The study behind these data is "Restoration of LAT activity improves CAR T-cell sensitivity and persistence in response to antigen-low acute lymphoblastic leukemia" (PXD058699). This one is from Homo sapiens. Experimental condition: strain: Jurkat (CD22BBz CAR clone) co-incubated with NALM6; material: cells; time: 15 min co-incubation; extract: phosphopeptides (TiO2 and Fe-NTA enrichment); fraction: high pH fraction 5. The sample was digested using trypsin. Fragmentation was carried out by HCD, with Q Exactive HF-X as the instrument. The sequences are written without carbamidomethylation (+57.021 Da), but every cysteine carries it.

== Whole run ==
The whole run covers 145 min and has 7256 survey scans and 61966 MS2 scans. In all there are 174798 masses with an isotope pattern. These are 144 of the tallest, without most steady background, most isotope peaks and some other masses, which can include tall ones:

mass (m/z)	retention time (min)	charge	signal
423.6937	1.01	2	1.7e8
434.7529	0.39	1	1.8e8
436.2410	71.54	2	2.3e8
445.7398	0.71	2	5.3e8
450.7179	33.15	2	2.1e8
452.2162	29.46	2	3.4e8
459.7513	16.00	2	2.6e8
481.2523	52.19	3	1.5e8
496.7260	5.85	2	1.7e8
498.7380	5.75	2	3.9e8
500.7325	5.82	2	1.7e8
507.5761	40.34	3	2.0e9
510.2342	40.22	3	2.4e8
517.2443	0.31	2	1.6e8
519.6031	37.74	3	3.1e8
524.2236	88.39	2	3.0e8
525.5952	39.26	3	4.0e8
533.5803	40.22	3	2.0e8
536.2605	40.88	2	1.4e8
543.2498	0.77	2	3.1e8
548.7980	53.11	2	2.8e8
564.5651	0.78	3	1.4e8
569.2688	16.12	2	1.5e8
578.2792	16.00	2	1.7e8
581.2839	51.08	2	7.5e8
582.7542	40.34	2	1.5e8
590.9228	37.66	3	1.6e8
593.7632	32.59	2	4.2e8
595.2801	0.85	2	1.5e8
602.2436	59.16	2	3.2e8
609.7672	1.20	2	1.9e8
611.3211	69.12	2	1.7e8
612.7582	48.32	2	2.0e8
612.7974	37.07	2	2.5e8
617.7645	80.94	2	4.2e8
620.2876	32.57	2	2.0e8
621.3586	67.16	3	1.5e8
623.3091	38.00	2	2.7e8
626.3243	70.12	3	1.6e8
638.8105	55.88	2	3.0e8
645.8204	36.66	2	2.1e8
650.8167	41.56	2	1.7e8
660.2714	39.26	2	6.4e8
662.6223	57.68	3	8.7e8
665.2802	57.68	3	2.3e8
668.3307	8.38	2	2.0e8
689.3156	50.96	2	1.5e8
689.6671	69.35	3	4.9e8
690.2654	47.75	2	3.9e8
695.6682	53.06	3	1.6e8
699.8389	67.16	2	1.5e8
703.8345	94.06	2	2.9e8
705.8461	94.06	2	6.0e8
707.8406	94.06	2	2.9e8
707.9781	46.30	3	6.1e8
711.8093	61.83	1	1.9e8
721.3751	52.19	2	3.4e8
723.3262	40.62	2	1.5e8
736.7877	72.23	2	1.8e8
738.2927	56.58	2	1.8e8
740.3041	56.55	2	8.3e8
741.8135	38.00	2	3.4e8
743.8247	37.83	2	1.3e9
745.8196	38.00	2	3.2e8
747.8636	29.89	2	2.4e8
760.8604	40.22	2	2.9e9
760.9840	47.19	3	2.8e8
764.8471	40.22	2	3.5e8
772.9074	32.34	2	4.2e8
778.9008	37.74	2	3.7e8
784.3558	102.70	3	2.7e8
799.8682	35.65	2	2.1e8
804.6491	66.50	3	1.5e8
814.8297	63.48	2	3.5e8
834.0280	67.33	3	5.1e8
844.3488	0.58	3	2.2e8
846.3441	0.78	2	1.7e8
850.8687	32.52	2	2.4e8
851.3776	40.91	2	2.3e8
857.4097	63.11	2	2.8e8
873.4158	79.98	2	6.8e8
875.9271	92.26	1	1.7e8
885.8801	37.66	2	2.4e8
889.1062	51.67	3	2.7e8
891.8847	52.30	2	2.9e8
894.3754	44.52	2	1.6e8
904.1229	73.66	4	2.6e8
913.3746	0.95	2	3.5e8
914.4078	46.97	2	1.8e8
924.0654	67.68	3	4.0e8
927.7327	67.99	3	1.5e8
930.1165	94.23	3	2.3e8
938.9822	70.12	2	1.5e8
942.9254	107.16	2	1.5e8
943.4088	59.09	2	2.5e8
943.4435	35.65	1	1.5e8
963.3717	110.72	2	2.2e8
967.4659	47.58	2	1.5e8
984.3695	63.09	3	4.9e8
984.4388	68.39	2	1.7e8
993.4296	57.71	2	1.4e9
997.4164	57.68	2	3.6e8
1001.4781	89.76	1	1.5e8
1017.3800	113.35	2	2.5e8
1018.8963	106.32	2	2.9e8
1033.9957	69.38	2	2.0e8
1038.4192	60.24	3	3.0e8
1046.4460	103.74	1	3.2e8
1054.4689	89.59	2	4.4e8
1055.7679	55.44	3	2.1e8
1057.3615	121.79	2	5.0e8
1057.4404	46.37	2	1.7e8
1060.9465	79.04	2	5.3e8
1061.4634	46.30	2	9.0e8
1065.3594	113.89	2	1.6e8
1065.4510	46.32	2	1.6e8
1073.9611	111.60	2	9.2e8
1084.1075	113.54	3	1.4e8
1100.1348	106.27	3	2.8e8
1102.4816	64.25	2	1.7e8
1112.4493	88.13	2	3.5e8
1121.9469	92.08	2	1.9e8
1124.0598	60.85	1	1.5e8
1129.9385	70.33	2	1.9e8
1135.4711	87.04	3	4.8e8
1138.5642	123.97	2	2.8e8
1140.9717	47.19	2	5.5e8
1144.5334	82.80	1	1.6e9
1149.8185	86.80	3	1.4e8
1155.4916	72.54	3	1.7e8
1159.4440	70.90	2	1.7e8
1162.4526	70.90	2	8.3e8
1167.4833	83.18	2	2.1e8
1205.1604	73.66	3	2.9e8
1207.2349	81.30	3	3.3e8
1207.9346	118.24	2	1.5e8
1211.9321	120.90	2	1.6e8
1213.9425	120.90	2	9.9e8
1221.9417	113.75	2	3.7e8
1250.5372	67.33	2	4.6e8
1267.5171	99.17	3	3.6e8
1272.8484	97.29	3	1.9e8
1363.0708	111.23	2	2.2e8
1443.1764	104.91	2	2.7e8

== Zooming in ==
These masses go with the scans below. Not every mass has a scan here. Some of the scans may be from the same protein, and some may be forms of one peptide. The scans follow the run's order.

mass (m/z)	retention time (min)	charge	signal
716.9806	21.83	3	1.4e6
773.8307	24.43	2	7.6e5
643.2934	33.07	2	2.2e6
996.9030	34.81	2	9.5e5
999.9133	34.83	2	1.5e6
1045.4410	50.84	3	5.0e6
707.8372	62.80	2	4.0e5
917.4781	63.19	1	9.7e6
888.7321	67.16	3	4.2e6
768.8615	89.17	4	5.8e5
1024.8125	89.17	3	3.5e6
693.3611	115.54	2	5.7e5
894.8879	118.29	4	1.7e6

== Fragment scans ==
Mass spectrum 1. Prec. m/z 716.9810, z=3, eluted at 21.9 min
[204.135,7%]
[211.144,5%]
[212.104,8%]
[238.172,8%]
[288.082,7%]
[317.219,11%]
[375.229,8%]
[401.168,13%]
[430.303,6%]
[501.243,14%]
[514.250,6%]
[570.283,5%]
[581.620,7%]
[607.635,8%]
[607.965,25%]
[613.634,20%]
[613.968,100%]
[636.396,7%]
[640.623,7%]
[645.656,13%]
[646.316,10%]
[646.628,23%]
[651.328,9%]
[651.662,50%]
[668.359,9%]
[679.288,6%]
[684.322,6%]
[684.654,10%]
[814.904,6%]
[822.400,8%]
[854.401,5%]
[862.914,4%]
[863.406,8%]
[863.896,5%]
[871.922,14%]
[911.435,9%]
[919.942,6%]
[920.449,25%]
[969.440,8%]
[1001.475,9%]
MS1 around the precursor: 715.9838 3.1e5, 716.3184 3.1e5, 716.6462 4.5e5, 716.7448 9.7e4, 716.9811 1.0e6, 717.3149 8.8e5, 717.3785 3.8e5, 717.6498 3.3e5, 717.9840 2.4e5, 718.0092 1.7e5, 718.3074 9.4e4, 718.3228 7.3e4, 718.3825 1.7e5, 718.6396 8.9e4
Fragment annotation:
| m/z | ion |
|---|---|
| 238.172 | y2 +SK(+4) |
| 375.229 | y3 +H |
| 636.396 | y5 +EK(+4) |
| 679.288 | y16+++ |
| 211.144 | b2 +IP |
| 863.896 | y14-H3PO4++ |
| 969.440 | y16-H3PO4++ |
| 684.322 | precursor-H3PO4+++ |
| 684.654 | precursor-H3PO4+++ isotope |
Peptide call: IPNTK(+4)DFDS(ph)S(ph)EDEK(+4)HSK(+4)
Probability correct: 45%
Other possibilities: IPNT(ph)K(+4)DFDS(ph)SEDEK(+4)HSK(+4) (confidence 20%); IPNT(ph)K(+4)DFDSS(ph)EDEK(+4)HSK(+4) (confidence 20%)
These differ only in where the modification sits.
Protein: Transcriptional regulator ATRX (ATRX, P46100)

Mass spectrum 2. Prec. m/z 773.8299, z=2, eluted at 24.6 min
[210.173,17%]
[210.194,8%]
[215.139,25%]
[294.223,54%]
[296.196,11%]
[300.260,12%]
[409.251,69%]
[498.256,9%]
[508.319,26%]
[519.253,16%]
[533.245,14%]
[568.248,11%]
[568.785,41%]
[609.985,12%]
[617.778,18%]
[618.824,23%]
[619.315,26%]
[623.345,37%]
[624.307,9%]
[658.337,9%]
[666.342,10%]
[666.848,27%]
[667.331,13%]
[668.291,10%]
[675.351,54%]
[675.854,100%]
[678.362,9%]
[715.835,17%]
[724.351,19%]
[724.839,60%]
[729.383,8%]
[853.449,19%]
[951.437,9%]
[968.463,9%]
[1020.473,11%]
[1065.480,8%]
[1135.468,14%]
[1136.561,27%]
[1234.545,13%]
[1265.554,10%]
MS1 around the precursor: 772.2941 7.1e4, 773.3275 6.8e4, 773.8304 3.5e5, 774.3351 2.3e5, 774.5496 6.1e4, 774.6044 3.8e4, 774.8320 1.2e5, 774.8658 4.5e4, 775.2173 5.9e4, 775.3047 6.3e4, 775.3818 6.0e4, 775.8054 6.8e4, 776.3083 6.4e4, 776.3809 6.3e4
Fragment annotation:
| m/z | ion |
|---|---|
| 951.437 | y8 |
| 215.139 | b2 +LT |
| 853.449 | y8-H3PO4 |
| 968.463 | y9-H3PO4 |
| 1135.468 | y10-H3PO4 |
| 568.248 | y10-H3PO4++ |
| 1234.545 | y11-H3PO4 |
| 617.778 | y11-H3PO4++ |
| 668.291 | y12-H3PO4++ |
| 296.196 | b3-H2O |
| 498.256 | b5-H3PO4 |
| 724.839 | precursor-H3PO4++ |
Peptide call: LTVS(ph)DGES(ph)GEEK(+4)K(+4)
Probability correct: 90%
Protein: Transcriptional regulator ATRX (ATRX, P46100)

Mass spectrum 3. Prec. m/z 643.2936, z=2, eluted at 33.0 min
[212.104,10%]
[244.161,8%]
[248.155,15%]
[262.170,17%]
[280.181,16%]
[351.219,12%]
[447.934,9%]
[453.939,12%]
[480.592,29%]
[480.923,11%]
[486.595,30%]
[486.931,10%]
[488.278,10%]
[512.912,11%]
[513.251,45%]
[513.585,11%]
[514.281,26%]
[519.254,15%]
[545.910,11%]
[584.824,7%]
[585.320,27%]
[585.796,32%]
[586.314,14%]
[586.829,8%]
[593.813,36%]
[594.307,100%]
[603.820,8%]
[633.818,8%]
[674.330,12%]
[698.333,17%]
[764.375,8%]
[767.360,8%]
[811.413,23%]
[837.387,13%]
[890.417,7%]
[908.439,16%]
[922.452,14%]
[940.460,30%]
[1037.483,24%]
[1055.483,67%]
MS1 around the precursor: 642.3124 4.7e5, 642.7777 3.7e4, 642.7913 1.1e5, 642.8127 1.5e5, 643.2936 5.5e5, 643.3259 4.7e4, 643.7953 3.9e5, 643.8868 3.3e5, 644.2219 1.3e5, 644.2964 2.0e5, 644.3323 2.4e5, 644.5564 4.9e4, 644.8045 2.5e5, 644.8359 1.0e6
Fragment annotation:
| m/z | ion |
|---|---|
| 280.181 | y2 +EK(+4) |
| 351.219 | y3 +A |
| 514.281 | y4 +Y |
| 248.155 | b2 +K(+4)D |
| 262.170 | y2-H2O |
| 698.333 | y6-H3PO4 |
| 811.413 | y7-H3PO4 |
| 940.460 | y8-H3PO4 |
| 1055.483 | y9-H3PO4 |
| 674.330 | b6-H3PO4 |
| 837.387 | b7-H3PO4 |
| 908.439 | b8-H3PO4 |
| 1037.483 | b9-H3PO4 |
| 594.307 | precursor-H3PO4++ |
Peptide call: K(+4)DELS(ph)DYAEK(+4)
Probability correct: 99%
Protein: Transcriptional regulator ATRX (ATRX, P46100)

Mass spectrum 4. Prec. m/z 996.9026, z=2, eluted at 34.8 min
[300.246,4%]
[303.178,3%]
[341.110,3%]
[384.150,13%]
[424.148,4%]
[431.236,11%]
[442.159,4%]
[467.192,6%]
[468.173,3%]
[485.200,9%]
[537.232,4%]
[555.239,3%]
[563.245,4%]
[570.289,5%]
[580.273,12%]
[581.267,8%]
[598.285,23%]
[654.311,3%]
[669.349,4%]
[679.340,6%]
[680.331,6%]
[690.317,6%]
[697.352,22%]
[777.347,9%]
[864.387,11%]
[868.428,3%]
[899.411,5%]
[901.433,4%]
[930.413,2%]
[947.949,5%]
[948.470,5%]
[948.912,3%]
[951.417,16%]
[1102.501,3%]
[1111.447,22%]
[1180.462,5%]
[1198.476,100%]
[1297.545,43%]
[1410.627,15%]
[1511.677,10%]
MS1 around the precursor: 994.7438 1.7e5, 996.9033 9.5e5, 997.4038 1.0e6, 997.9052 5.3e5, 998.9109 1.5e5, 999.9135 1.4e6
Fragment annotation:
| m/z | ion |
|---|---|
| 303.178 | y2 +QR |
| 431.236 | y3 +Q |
| 690.317 | y6 +GSD |
| 777.347 | y7 +S |
| 864.387 | y8 +S |
| 951.417 | y9 +S |
| 1111.447 | y10 +C |
| 1198.476 | y11 +S |
| 1297.545 | y12 +V |
| 1410.627 | y13 +L |
| 1511.677 | y14 +T |
| 1180.462 | y11-H2O |
| 384.150 | b4-H3PO4 |
| 485.200 | b5-H3PO4 |
| 598.285 | b6-H3PO4 |
| 697.352 | b7-H3PO4 |
Peptide call: AS(ph)NETLVSCSSSGSDQQR
Probability correct: 99%
Protein: Spermatogenesis-associated protein 33 (SPATA33, Q96N06)

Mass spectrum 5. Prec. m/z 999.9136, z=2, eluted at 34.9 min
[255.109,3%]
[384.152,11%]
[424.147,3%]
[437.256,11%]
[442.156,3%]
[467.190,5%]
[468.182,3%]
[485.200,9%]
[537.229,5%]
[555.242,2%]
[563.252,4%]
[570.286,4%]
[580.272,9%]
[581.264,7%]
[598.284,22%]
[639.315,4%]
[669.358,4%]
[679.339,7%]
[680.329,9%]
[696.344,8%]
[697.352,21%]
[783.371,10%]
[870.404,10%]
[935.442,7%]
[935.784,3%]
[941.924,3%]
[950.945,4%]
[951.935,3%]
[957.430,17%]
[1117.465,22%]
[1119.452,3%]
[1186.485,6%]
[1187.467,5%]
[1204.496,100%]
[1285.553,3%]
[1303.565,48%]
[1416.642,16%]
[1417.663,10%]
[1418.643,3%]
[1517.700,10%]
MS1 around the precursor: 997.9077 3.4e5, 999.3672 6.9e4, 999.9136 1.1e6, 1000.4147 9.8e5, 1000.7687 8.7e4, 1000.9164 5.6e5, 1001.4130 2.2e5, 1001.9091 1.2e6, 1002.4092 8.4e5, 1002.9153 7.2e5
Against scan 4, this peptide measures about 6.02 Da heavier. Moved by the same mass: that scan's y3 to 437.256, y6 to 696.344, y7 to 783.371, y8 to 870.404, y9 to 957.430.
Fragment annotation:
| m/z | ion |
|---|---|
| 437.256 | y3 +QQR(+6) |
| 639.315 | y5 +SD |
| 696.344 | y6 +G |
| 783.371 | y7 +S |
| 870.404 | y8 +S |
| 957.430 | y9 +S |
| 1117.465 | y10 +C |
| 1204.496 | y11 +S |
| 1303.565 | y12 +V |
| 1416.642 | y13 +L |
| 1517.700 | y14 +T |
| 1186.485 | y11-H2O |
| 1187.467 | y11-NH3 |
| 1285.553 | y12-H2O |
| 255.109 | b3-H3PO4 |
| 384.152 | b4-H3PO4 |
| 485.200 | b5-H3PO4 |
| 598.284 | b6-H3PO4 |
| 697.352 | b7-H3PO4 |
Peptide call: AS(ph)NETLVSCSSSGSDQQR(+6)
Probability correct: 99%
Protein: Spermatogenesis-associated protein 33 (SPATA33, Q96N06)

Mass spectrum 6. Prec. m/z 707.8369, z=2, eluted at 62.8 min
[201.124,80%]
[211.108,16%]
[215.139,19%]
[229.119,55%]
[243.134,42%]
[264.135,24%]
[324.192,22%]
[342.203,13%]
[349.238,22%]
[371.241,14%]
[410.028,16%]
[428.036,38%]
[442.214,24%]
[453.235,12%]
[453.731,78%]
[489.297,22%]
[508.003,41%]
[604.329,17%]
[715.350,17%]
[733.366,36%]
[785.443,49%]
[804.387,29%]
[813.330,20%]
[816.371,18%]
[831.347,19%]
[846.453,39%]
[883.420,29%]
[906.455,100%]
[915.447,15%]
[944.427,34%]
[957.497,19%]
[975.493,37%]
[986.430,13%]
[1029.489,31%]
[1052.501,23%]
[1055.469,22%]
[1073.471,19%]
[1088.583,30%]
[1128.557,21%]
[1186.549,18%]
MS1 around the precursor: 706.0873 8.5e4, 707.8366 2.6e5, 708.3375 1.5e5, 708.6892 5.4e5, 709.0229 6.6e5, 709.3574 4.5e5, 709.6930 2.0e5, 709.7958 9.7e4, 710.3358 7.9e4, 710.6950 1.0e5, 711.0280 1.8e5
Fragment annotation:
| m/z | ion |
|---|---|
| 349.238 | y3 +PTK(+4) |
| 831.347 | y7 |
| 944.427 | y8 +I |
| 1073.471 | y9 +E |
| 1186.549 | y10 +I |
| 229.119 | b2 +EV |
| 342.203 | b3 +I |
| 489.297 | y5-H3PO4 |
| 604.329 | y6-H3PO4 |
| 733.366 | y7-H3PO4 |
| 813.330 | y7-H2O |
| 846.453 | y8-H3PO4 |
| 975.493 | y9-H3PO4 |
| 1055.469 | y9-H2O |
| 1088.583 | y10-H3PO4 |
| 211.108 | b2-H2O |
| 324.192 | b3-H2O |
| 453.235 | b4-H2O |
| 201.124 | a2 |
| 215.139 | int. IE-CO |
| 243.134 | int. IE |
Peptide call: EVIEIEDAS(ph)PTK(+4)
Probability correct: 98%
Protein: Transcriptional regulator ATRX (ATRX, P46100)

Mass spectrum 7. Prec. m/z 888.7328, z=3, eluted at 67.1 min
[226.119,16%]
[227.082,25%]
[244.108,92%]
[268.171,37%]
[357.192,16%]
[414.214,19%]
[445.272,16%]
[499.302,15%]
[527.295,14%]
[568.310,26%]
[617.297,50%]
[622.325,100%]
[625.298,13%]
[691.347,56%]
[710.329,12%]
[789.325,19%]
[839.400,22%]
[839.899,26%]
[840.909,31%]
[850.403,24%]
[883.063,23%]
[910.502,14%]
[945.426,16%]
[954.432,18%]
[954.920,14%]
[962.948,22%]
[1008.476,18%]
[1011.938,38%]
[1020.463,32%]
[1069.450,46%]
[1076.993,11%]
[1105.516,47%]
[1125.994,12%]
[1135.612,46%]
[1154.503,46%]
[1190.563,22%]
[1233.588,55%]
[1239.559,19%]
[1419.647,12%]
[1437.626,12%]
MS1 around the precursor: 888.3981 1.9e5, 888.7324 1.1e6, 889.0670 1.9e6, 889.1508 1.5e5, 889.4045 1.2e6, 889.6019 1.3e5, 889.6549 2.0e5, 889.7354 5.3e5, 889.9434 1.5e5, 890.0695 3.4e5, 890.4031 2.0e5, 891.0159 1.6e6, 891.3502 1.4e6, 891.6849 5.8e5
Fragment annotation:
| m/z | ion |
|---|---|
| 268.171 | y2 +SR(+6) |
| 622.325 | y5 +PQE |
| 789.325 | y6 +S(ph) |
| 1008.476 | y8 +SK(+4) |
| 1233.588 | y10 +PQ |
| 617.297 | y10++ |
| 1419.647 | y12 +GE |
| 710.329 | y12++ |
| 954.432 | y17++ |
| 1011.938 | y18++ +D |
| 1069.450 | y19++ +D |
| 1125.994 | y20++ +L |
| 1154.503 | y21++ +G |
| 1239.559 | y23++ +GL |
| 244.108 | b2 +WG |
| 357.192 | b3 +L |
| 414.214 | b4 +G |
| 527.295 | b5 +L |
| 691.347 | y6-H3PO4 |
| 910.502 | y8-H3PO4 |
| 1135.612 | y10-H3PO4 |
| 568.310 | y10-H3PO4++ |
| 840.909 | y16-H3PO4++ |
| 945.426 | y17-H2O++ |
| 962.948 | y18-H3PO4++ |
| 1020.463 | y19-H3PO4++ |
| 1105.516 | y21-H3PO4++ |
| 1190.563 | y23-H3PO4++ |
| 499.302 | a5 |
| 883.063 | precursor-NH3+++ |
| 226.119 | int. PQ |
| 445.272 | int. PQSK(+4) |
Peptide call: WGLGLDDEGSSQGEPQSK(+4)S(ph)PQESR(+6)
Probability correct: 99%
Protein: CREB-binding protein (CREBBP, Q92793)

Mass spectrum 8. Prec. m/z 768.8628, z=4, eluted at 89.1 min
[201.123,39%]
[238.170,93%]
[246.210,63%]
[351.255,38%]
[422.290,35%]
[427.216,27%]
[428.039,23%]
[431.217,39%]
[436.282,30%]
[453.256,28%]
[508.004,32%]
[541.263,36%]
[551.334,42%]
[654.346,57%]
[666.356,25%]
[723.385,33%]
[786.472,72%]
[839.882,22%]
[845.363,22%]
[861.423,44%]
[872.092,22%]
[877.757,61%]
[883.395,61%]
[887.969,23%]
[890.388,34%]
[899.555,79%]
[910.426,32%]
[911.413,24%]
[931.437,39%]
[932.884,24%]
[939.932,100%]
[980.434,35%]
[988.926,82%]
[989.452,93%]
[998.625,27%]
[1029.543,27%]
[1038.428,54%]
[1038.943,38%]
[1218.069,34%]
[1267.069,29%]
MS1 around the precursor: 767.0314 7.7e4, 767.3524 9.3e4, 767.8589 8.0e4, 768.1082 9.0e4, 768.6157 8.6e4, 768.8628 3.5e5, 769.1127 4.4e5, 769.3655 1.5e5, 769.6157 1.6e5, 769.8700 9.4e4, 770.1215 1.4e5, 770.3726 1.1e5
Fragment annotation:
| m/z | ion |
|---|---|
| 238.170 | y2 +SK(+4) |
| 351.255 | y3 +L |
| 422.290 | y4 +A |
| 551.334 | y5 +E |
| 666.356 | y6 +D |
| 723.385 | y7 +G |
| 890.388 | y8 +S(ph) |
| 246.210 | b2 +IK(+4) |
| 786.472 | b7 |
| 899.555 | b8 +L |
| 998.625 | b9 +V |
| 845.363 | y15-H3PO4++ |
| 988.926 | y18-H3PO4++ |
| 1267.069 | y23-H3PO4++ |
| 427.216 | int. PVTE |
| 541.263 | int. PVTEN |
| 654.346 | int. PVTENL |
Peptide call: IK(+4)PVTENLVLSSHTGFCQS(ph)S(ph)GDEALSK(+4)
Probability correct: 55%
Other possibilities: IK(+4)PVTENLVLSS(ph)HTGFCQSS(ph)GDEALSK(+4) (confidence 10%); IK(+4)PVTENLVLS(ph)SHTGFCQSS(ph)GDEALSK(+4) (confidence 10%); IK(+4)PVTENLVLSSHT(ph)GFCQSS(ph)GDEALSK(+4) (confidence 10%)
These differ only in where the modification sits.
Protein: Transcriptional regulator ATRX (ATRX, P46100)

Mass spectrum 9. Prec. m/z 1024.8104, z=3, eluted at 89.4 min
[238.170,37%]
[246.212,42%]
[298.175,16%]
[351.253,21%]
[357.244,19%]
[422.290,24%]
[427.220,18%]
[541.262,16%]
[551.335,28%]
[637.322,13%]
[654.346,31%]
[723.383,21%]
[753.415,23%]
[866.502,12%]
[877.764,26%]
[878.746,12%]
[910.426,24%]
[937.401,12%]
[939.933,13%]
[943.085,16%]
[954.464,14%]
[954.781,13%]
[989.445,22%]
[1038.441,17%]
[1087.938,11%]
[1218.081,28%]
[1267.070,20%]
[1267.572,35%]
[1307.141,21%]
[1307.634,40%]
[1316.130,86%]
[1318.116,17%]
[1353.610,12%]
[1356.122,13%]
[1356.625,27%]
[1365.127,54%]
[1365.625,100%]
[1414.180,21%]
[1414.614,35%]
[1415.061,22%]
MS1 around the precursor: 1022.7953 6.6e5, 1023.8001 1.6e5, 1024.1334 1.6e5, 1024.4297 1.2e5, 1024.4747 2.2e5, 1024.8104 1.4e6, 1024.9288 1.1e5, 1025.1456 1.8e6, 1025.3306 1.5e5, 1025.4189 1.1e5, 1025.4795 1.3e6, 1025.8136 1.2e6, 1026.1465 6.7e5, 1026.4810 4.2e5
Fragment annotation:
| m/z | ion |
|---|---|
| 238.170 | y2 +SK(+4) |
| 351.253 | y3 +L |
| 422.290 | y4 +A |
| 551.335 | y5 +E |
| 723.383 | y7 +GD |
| 943.085 | y25+++ |
| 246.212 | b2 +IK(+4) |
| 1267.070 | y23-H3PO4++ |
| 1365.127 | y25-H3PO4++ |
| 298.175 | int. PVT |
| 427.220 | int. PVTE |
| 541.262 | int. PVTEN |
| 654.346 | int. PVTENL |
| 1267.572 | y23-H3PO4++ isotope |
| 1365.625 | y25-H3PO4++ isotope |
Peptide call: IK(+4)PVTENLVLSSHTGFCQS(ph)S(ph)GDEALSK(+4)
Probability correct: 15%
Other possibilities: IK(+4)PVTENLVLSS(ph)HTGFCQS(ph)SGDEALSK(+4) (confidence 15%); IK(+4)PVTENLVLSS(ph)HTGFCQSS(ph)GDEALSK(+4) (confidence 10%); IK(+4)PVTENLVLS(ph)SHTGFCQS(ph)SGDEALSK(+4) (confidence 10%)
These differ only in where the modification sits.
Protein: Transcriptional regulator ATRX (ATRX, P46100), if the peptide is right

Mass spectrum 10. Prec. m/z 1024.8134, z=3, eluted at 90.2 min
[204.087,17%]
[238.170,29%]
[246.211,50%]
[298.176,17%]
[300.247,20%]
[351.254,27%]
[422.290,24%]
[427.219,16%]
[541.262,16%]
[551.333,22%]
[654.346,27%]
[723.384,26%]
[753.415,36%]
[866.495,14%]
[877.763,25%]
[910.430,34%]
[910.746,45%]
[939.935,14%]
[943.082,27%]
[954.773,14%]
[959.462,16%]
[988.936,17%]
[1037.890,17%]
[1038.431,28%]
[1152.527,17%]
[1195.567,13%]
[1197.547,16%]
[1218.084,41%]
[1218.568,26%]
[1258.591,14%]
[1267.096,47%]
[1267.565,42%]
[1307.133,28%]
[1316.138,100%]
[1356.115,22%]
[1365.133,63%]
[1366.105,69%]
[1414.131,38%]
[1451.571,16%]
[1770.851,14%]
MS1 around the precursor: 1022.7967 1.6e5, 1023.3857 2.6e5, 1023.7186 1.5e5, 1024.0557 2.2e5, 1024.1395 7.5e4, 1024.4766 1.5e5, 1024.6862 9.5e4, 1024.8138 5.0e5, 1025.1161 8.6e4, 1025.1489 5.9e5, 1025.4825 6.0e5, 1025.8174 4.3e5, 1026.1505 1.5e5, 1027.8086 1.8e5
Fragment annotation:
| m/z | ion |
|---|---|
| 238.170 | y2 +SK(+4) |
| 351.254 | y3 +L |
| 422.290 | y4 +A |
| 551.333 | y5 +E |
| 723.384 | y7 +GD |
| 1414.131 | y25++ |
| 943.082 | y25+++ |
| 246.211 | b2 +IK(+4) |
| 1451.571 | y13-H3PO4 |
| 988.936 | y18-H3PO4++ |
| 1365.133 | y25-H3PO4++ |
| 298.176 | int. PVT |
| 427.219 | int. PVTE |
| 541.262 | int. PVTEN |
| 654.346 | int. PVTENL |
Peptide call: IK(+4)PVTENLVLSSHTGFCQS(ph)S(ph)GDEALSK(+4)
Probability correct: 65%
Protein: Transcriptional regulator ATRX (ATRX, P46100), if the peptide is right

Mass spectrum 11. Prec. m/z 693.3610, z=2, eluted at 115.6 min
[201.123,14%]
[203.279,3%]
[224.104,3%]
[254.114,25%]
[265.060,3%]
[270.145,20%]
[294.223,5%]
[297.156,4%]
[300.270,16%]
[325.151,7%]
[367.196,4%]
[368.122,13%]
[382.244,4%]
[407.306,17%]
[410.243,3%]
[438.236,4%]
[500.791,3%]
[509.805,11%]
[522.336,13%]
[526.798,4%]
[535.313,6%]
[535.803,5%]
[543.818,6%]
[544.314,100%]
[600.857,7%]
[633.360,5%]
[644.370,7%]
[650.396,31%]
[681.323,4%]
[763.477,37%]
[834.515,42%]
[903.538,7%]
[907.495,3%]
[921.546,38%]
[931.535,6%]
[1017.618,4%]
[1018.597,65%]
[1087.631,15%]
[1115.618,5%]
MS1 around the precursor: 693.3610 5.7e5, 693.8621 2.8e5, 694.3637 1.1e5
Fragment annotation:
| m/z | ion |
|---|---|
| 294.223 | y2 +LR(+6) |
| 407.306 | y3 +L |
| 522.336 | y4 +D |
| 650.396 | y5 +Q |
| 763.477 | y6 +L |
| 382.244 | y6++ |
| 834.515 | y7 +A |
| 921.546 | y8 +S |
| 1018.597 | y9 +P |
| 509.805 | y9++ |
| 201.123 | b2 +SI |
| 368.122 | b3 +S(ph) |
| 633.360 | y5-NH3 |
| 903.538 | y8-H2O |
| 1087.631 | y10-H3PO4 |
| 544.314 | y10-H3PO4++ |
| 600.857 | y11-H3PO4++ |
| 270.145 | b3-H3PO4 |
| 367.196 | b4-H3PO4 |
| 644.370 | precursor-H3PO4++ |
| 265.060 | int. S(ph)P |
Peptide call: SIS(ph)PSALQDLLR(+6)
Probability correct: 99%
Protein: CREB-binding protein (CREBBP, Q92793)

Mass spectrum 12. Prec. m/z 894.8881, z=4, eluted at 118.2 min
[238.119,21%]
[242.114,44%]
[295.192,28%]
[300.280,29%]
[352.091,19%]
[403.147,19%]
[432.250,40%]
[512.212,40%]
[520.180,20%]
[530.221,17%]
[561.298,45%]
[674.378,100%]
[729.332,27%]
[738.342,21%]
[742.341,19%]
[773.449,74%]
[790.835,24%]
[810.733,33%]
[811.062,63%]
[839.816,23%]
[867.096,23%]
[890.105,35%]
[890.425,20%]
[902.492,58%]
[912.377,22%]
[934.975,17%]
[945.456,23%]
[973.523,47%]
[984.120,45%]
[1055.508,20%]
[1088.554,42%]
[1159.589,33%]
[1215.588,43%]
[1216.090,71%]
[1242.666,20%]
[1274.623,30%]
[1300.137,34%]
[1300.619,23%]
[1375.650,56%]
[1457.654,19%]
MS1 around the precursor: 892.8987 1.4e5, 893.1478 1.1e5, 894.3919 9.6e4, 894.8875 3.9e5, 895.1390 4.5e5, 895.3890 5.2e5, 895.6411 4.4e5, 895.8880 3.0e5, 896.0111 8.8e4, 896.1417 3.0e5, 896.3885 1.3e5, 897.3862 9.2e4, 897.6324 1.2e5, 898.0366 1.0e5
Fragment annotation:
| m/z | ion |
|---|---|
| 295.192 | y3 +SGK(+4) |
| 432.250 | y4 +H |
| 561.298 | y5 +E |
| 674.378 | y6 +L |
| 773.449 | y7 +V |
| 902.492 | y8 +E |
| 973.523 | y9 +A |
| 1088.554 | y10 +D |
| 1159.589 | y11 +A |
| 1274.623 | y12 +D |
| 1375.650 | y13 +T |
| 934.975 | y17++ |
| 1215.588 | y21++ |
| 810.733 | y21+++ |
| 242.114 | b3-H3PO4 |
| 530.221 | b6-H3PO4 |
| 352.091 | int. PSS(ph) |
| 403.147 | int. TDAD |
| 520.180 | int. PSS(ph)PA |
| 811.062 | y21+++ isotope |
| 1216.090 | y21++ isotope |
Peptide call: ATS(ph)SSNPSS(ph)PAPDWYK(+4)DFVTDADAEVLEHSGK(+4)
Probability correct: 20%
Other possibilities: ATSSS(ph)NPSS(ph)PAPDWYK(+4)DFVTDADAEVLEHSGK(+4) (confidence 15%); ATSSSNPS(ph)S(ph)PAPDWYK(+4)DFVTDADAEVLEHSGK(+4) (confidence 15%); AT(ph)SSSNPSS(ph)PAPDWYK(+4)DFVTDADAEVLEHSGK(+4) (confidence 15%)
These differ only in where the modification sits.
Protein: Transcriptional regulator ATRX (ATRX, P46100), if the peptide is right

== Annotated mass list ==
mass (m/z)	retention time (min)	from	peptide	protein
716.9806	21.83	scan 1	IPNTK(+4)DFDS(ph)S(ph)EDEK(+4)HSK(+4) (site uncertain)	ATRX
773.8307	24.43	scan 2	LTVS(ph)DGES(ph)GEEK(+4)K(+4)	ATRX
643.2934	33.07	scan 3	K(+4)DELS(ph)DYAEK(+4)	ATRX
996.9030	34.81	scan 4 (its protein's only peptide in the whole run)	AS(ph)NETLVSCSSSGSDQQR	SPATA33 (rests on one peptide)
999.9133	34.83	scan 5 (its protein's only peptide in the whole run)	AS(ph)NETLVSCSSSGSDQQR(+6)	SPATA33 (rests on one peptide)
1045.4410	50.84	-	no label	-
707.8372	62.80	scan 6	EVIEIEDAS(ph)PTK(+4)	ATRX
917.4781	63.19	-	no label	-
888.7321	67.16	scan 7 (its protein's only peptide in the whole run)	WGLGLDDEGSSQGEPQSK(+4)S(ph)PQESR(+6)	CREBBP (rests on one peptide)
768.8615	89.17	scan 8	IK(+4)PVTENLVLSSHTGFCQS(ph)S(ph)GDEALSK(+4) (site uncertain)	ATRX
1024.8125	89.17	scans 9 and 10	IK(+4)PVTENLVLSSHTGFCQS(ph)S(ph)GDEALSK(+4) (uncertain)	ATRX, if the peptide is right
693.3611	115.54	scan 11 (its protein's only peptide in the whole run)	SIS(ph)PSALQDLLR(+6)	CREBBP (rests on one peptide)
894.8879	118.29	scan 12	ATS(ph)SSNPSS(ph)PAPDWYK(+4)DFVTDADAEVLEHSGK(+4) (only a guess)	ATRX, if the peptide is right

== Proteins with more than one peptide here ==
- Scans 1, 2, 3, 6 and 8: 5 peptides of Transcriptional regulator ATRX (ATRX, P46100). These scans cover residues 841-857, 1057-1066, 1226-1252, 1345-1357 and 1519-1530 of its 2492 residues. Scans 9, 10 and 12 may belong here too.
- Scans 7 and 11: 2 peptides of CREB-binding protein (CREBBP, Q92793). These scans cover residues 1745-1768 and 2061-2072 of its 2442 residues.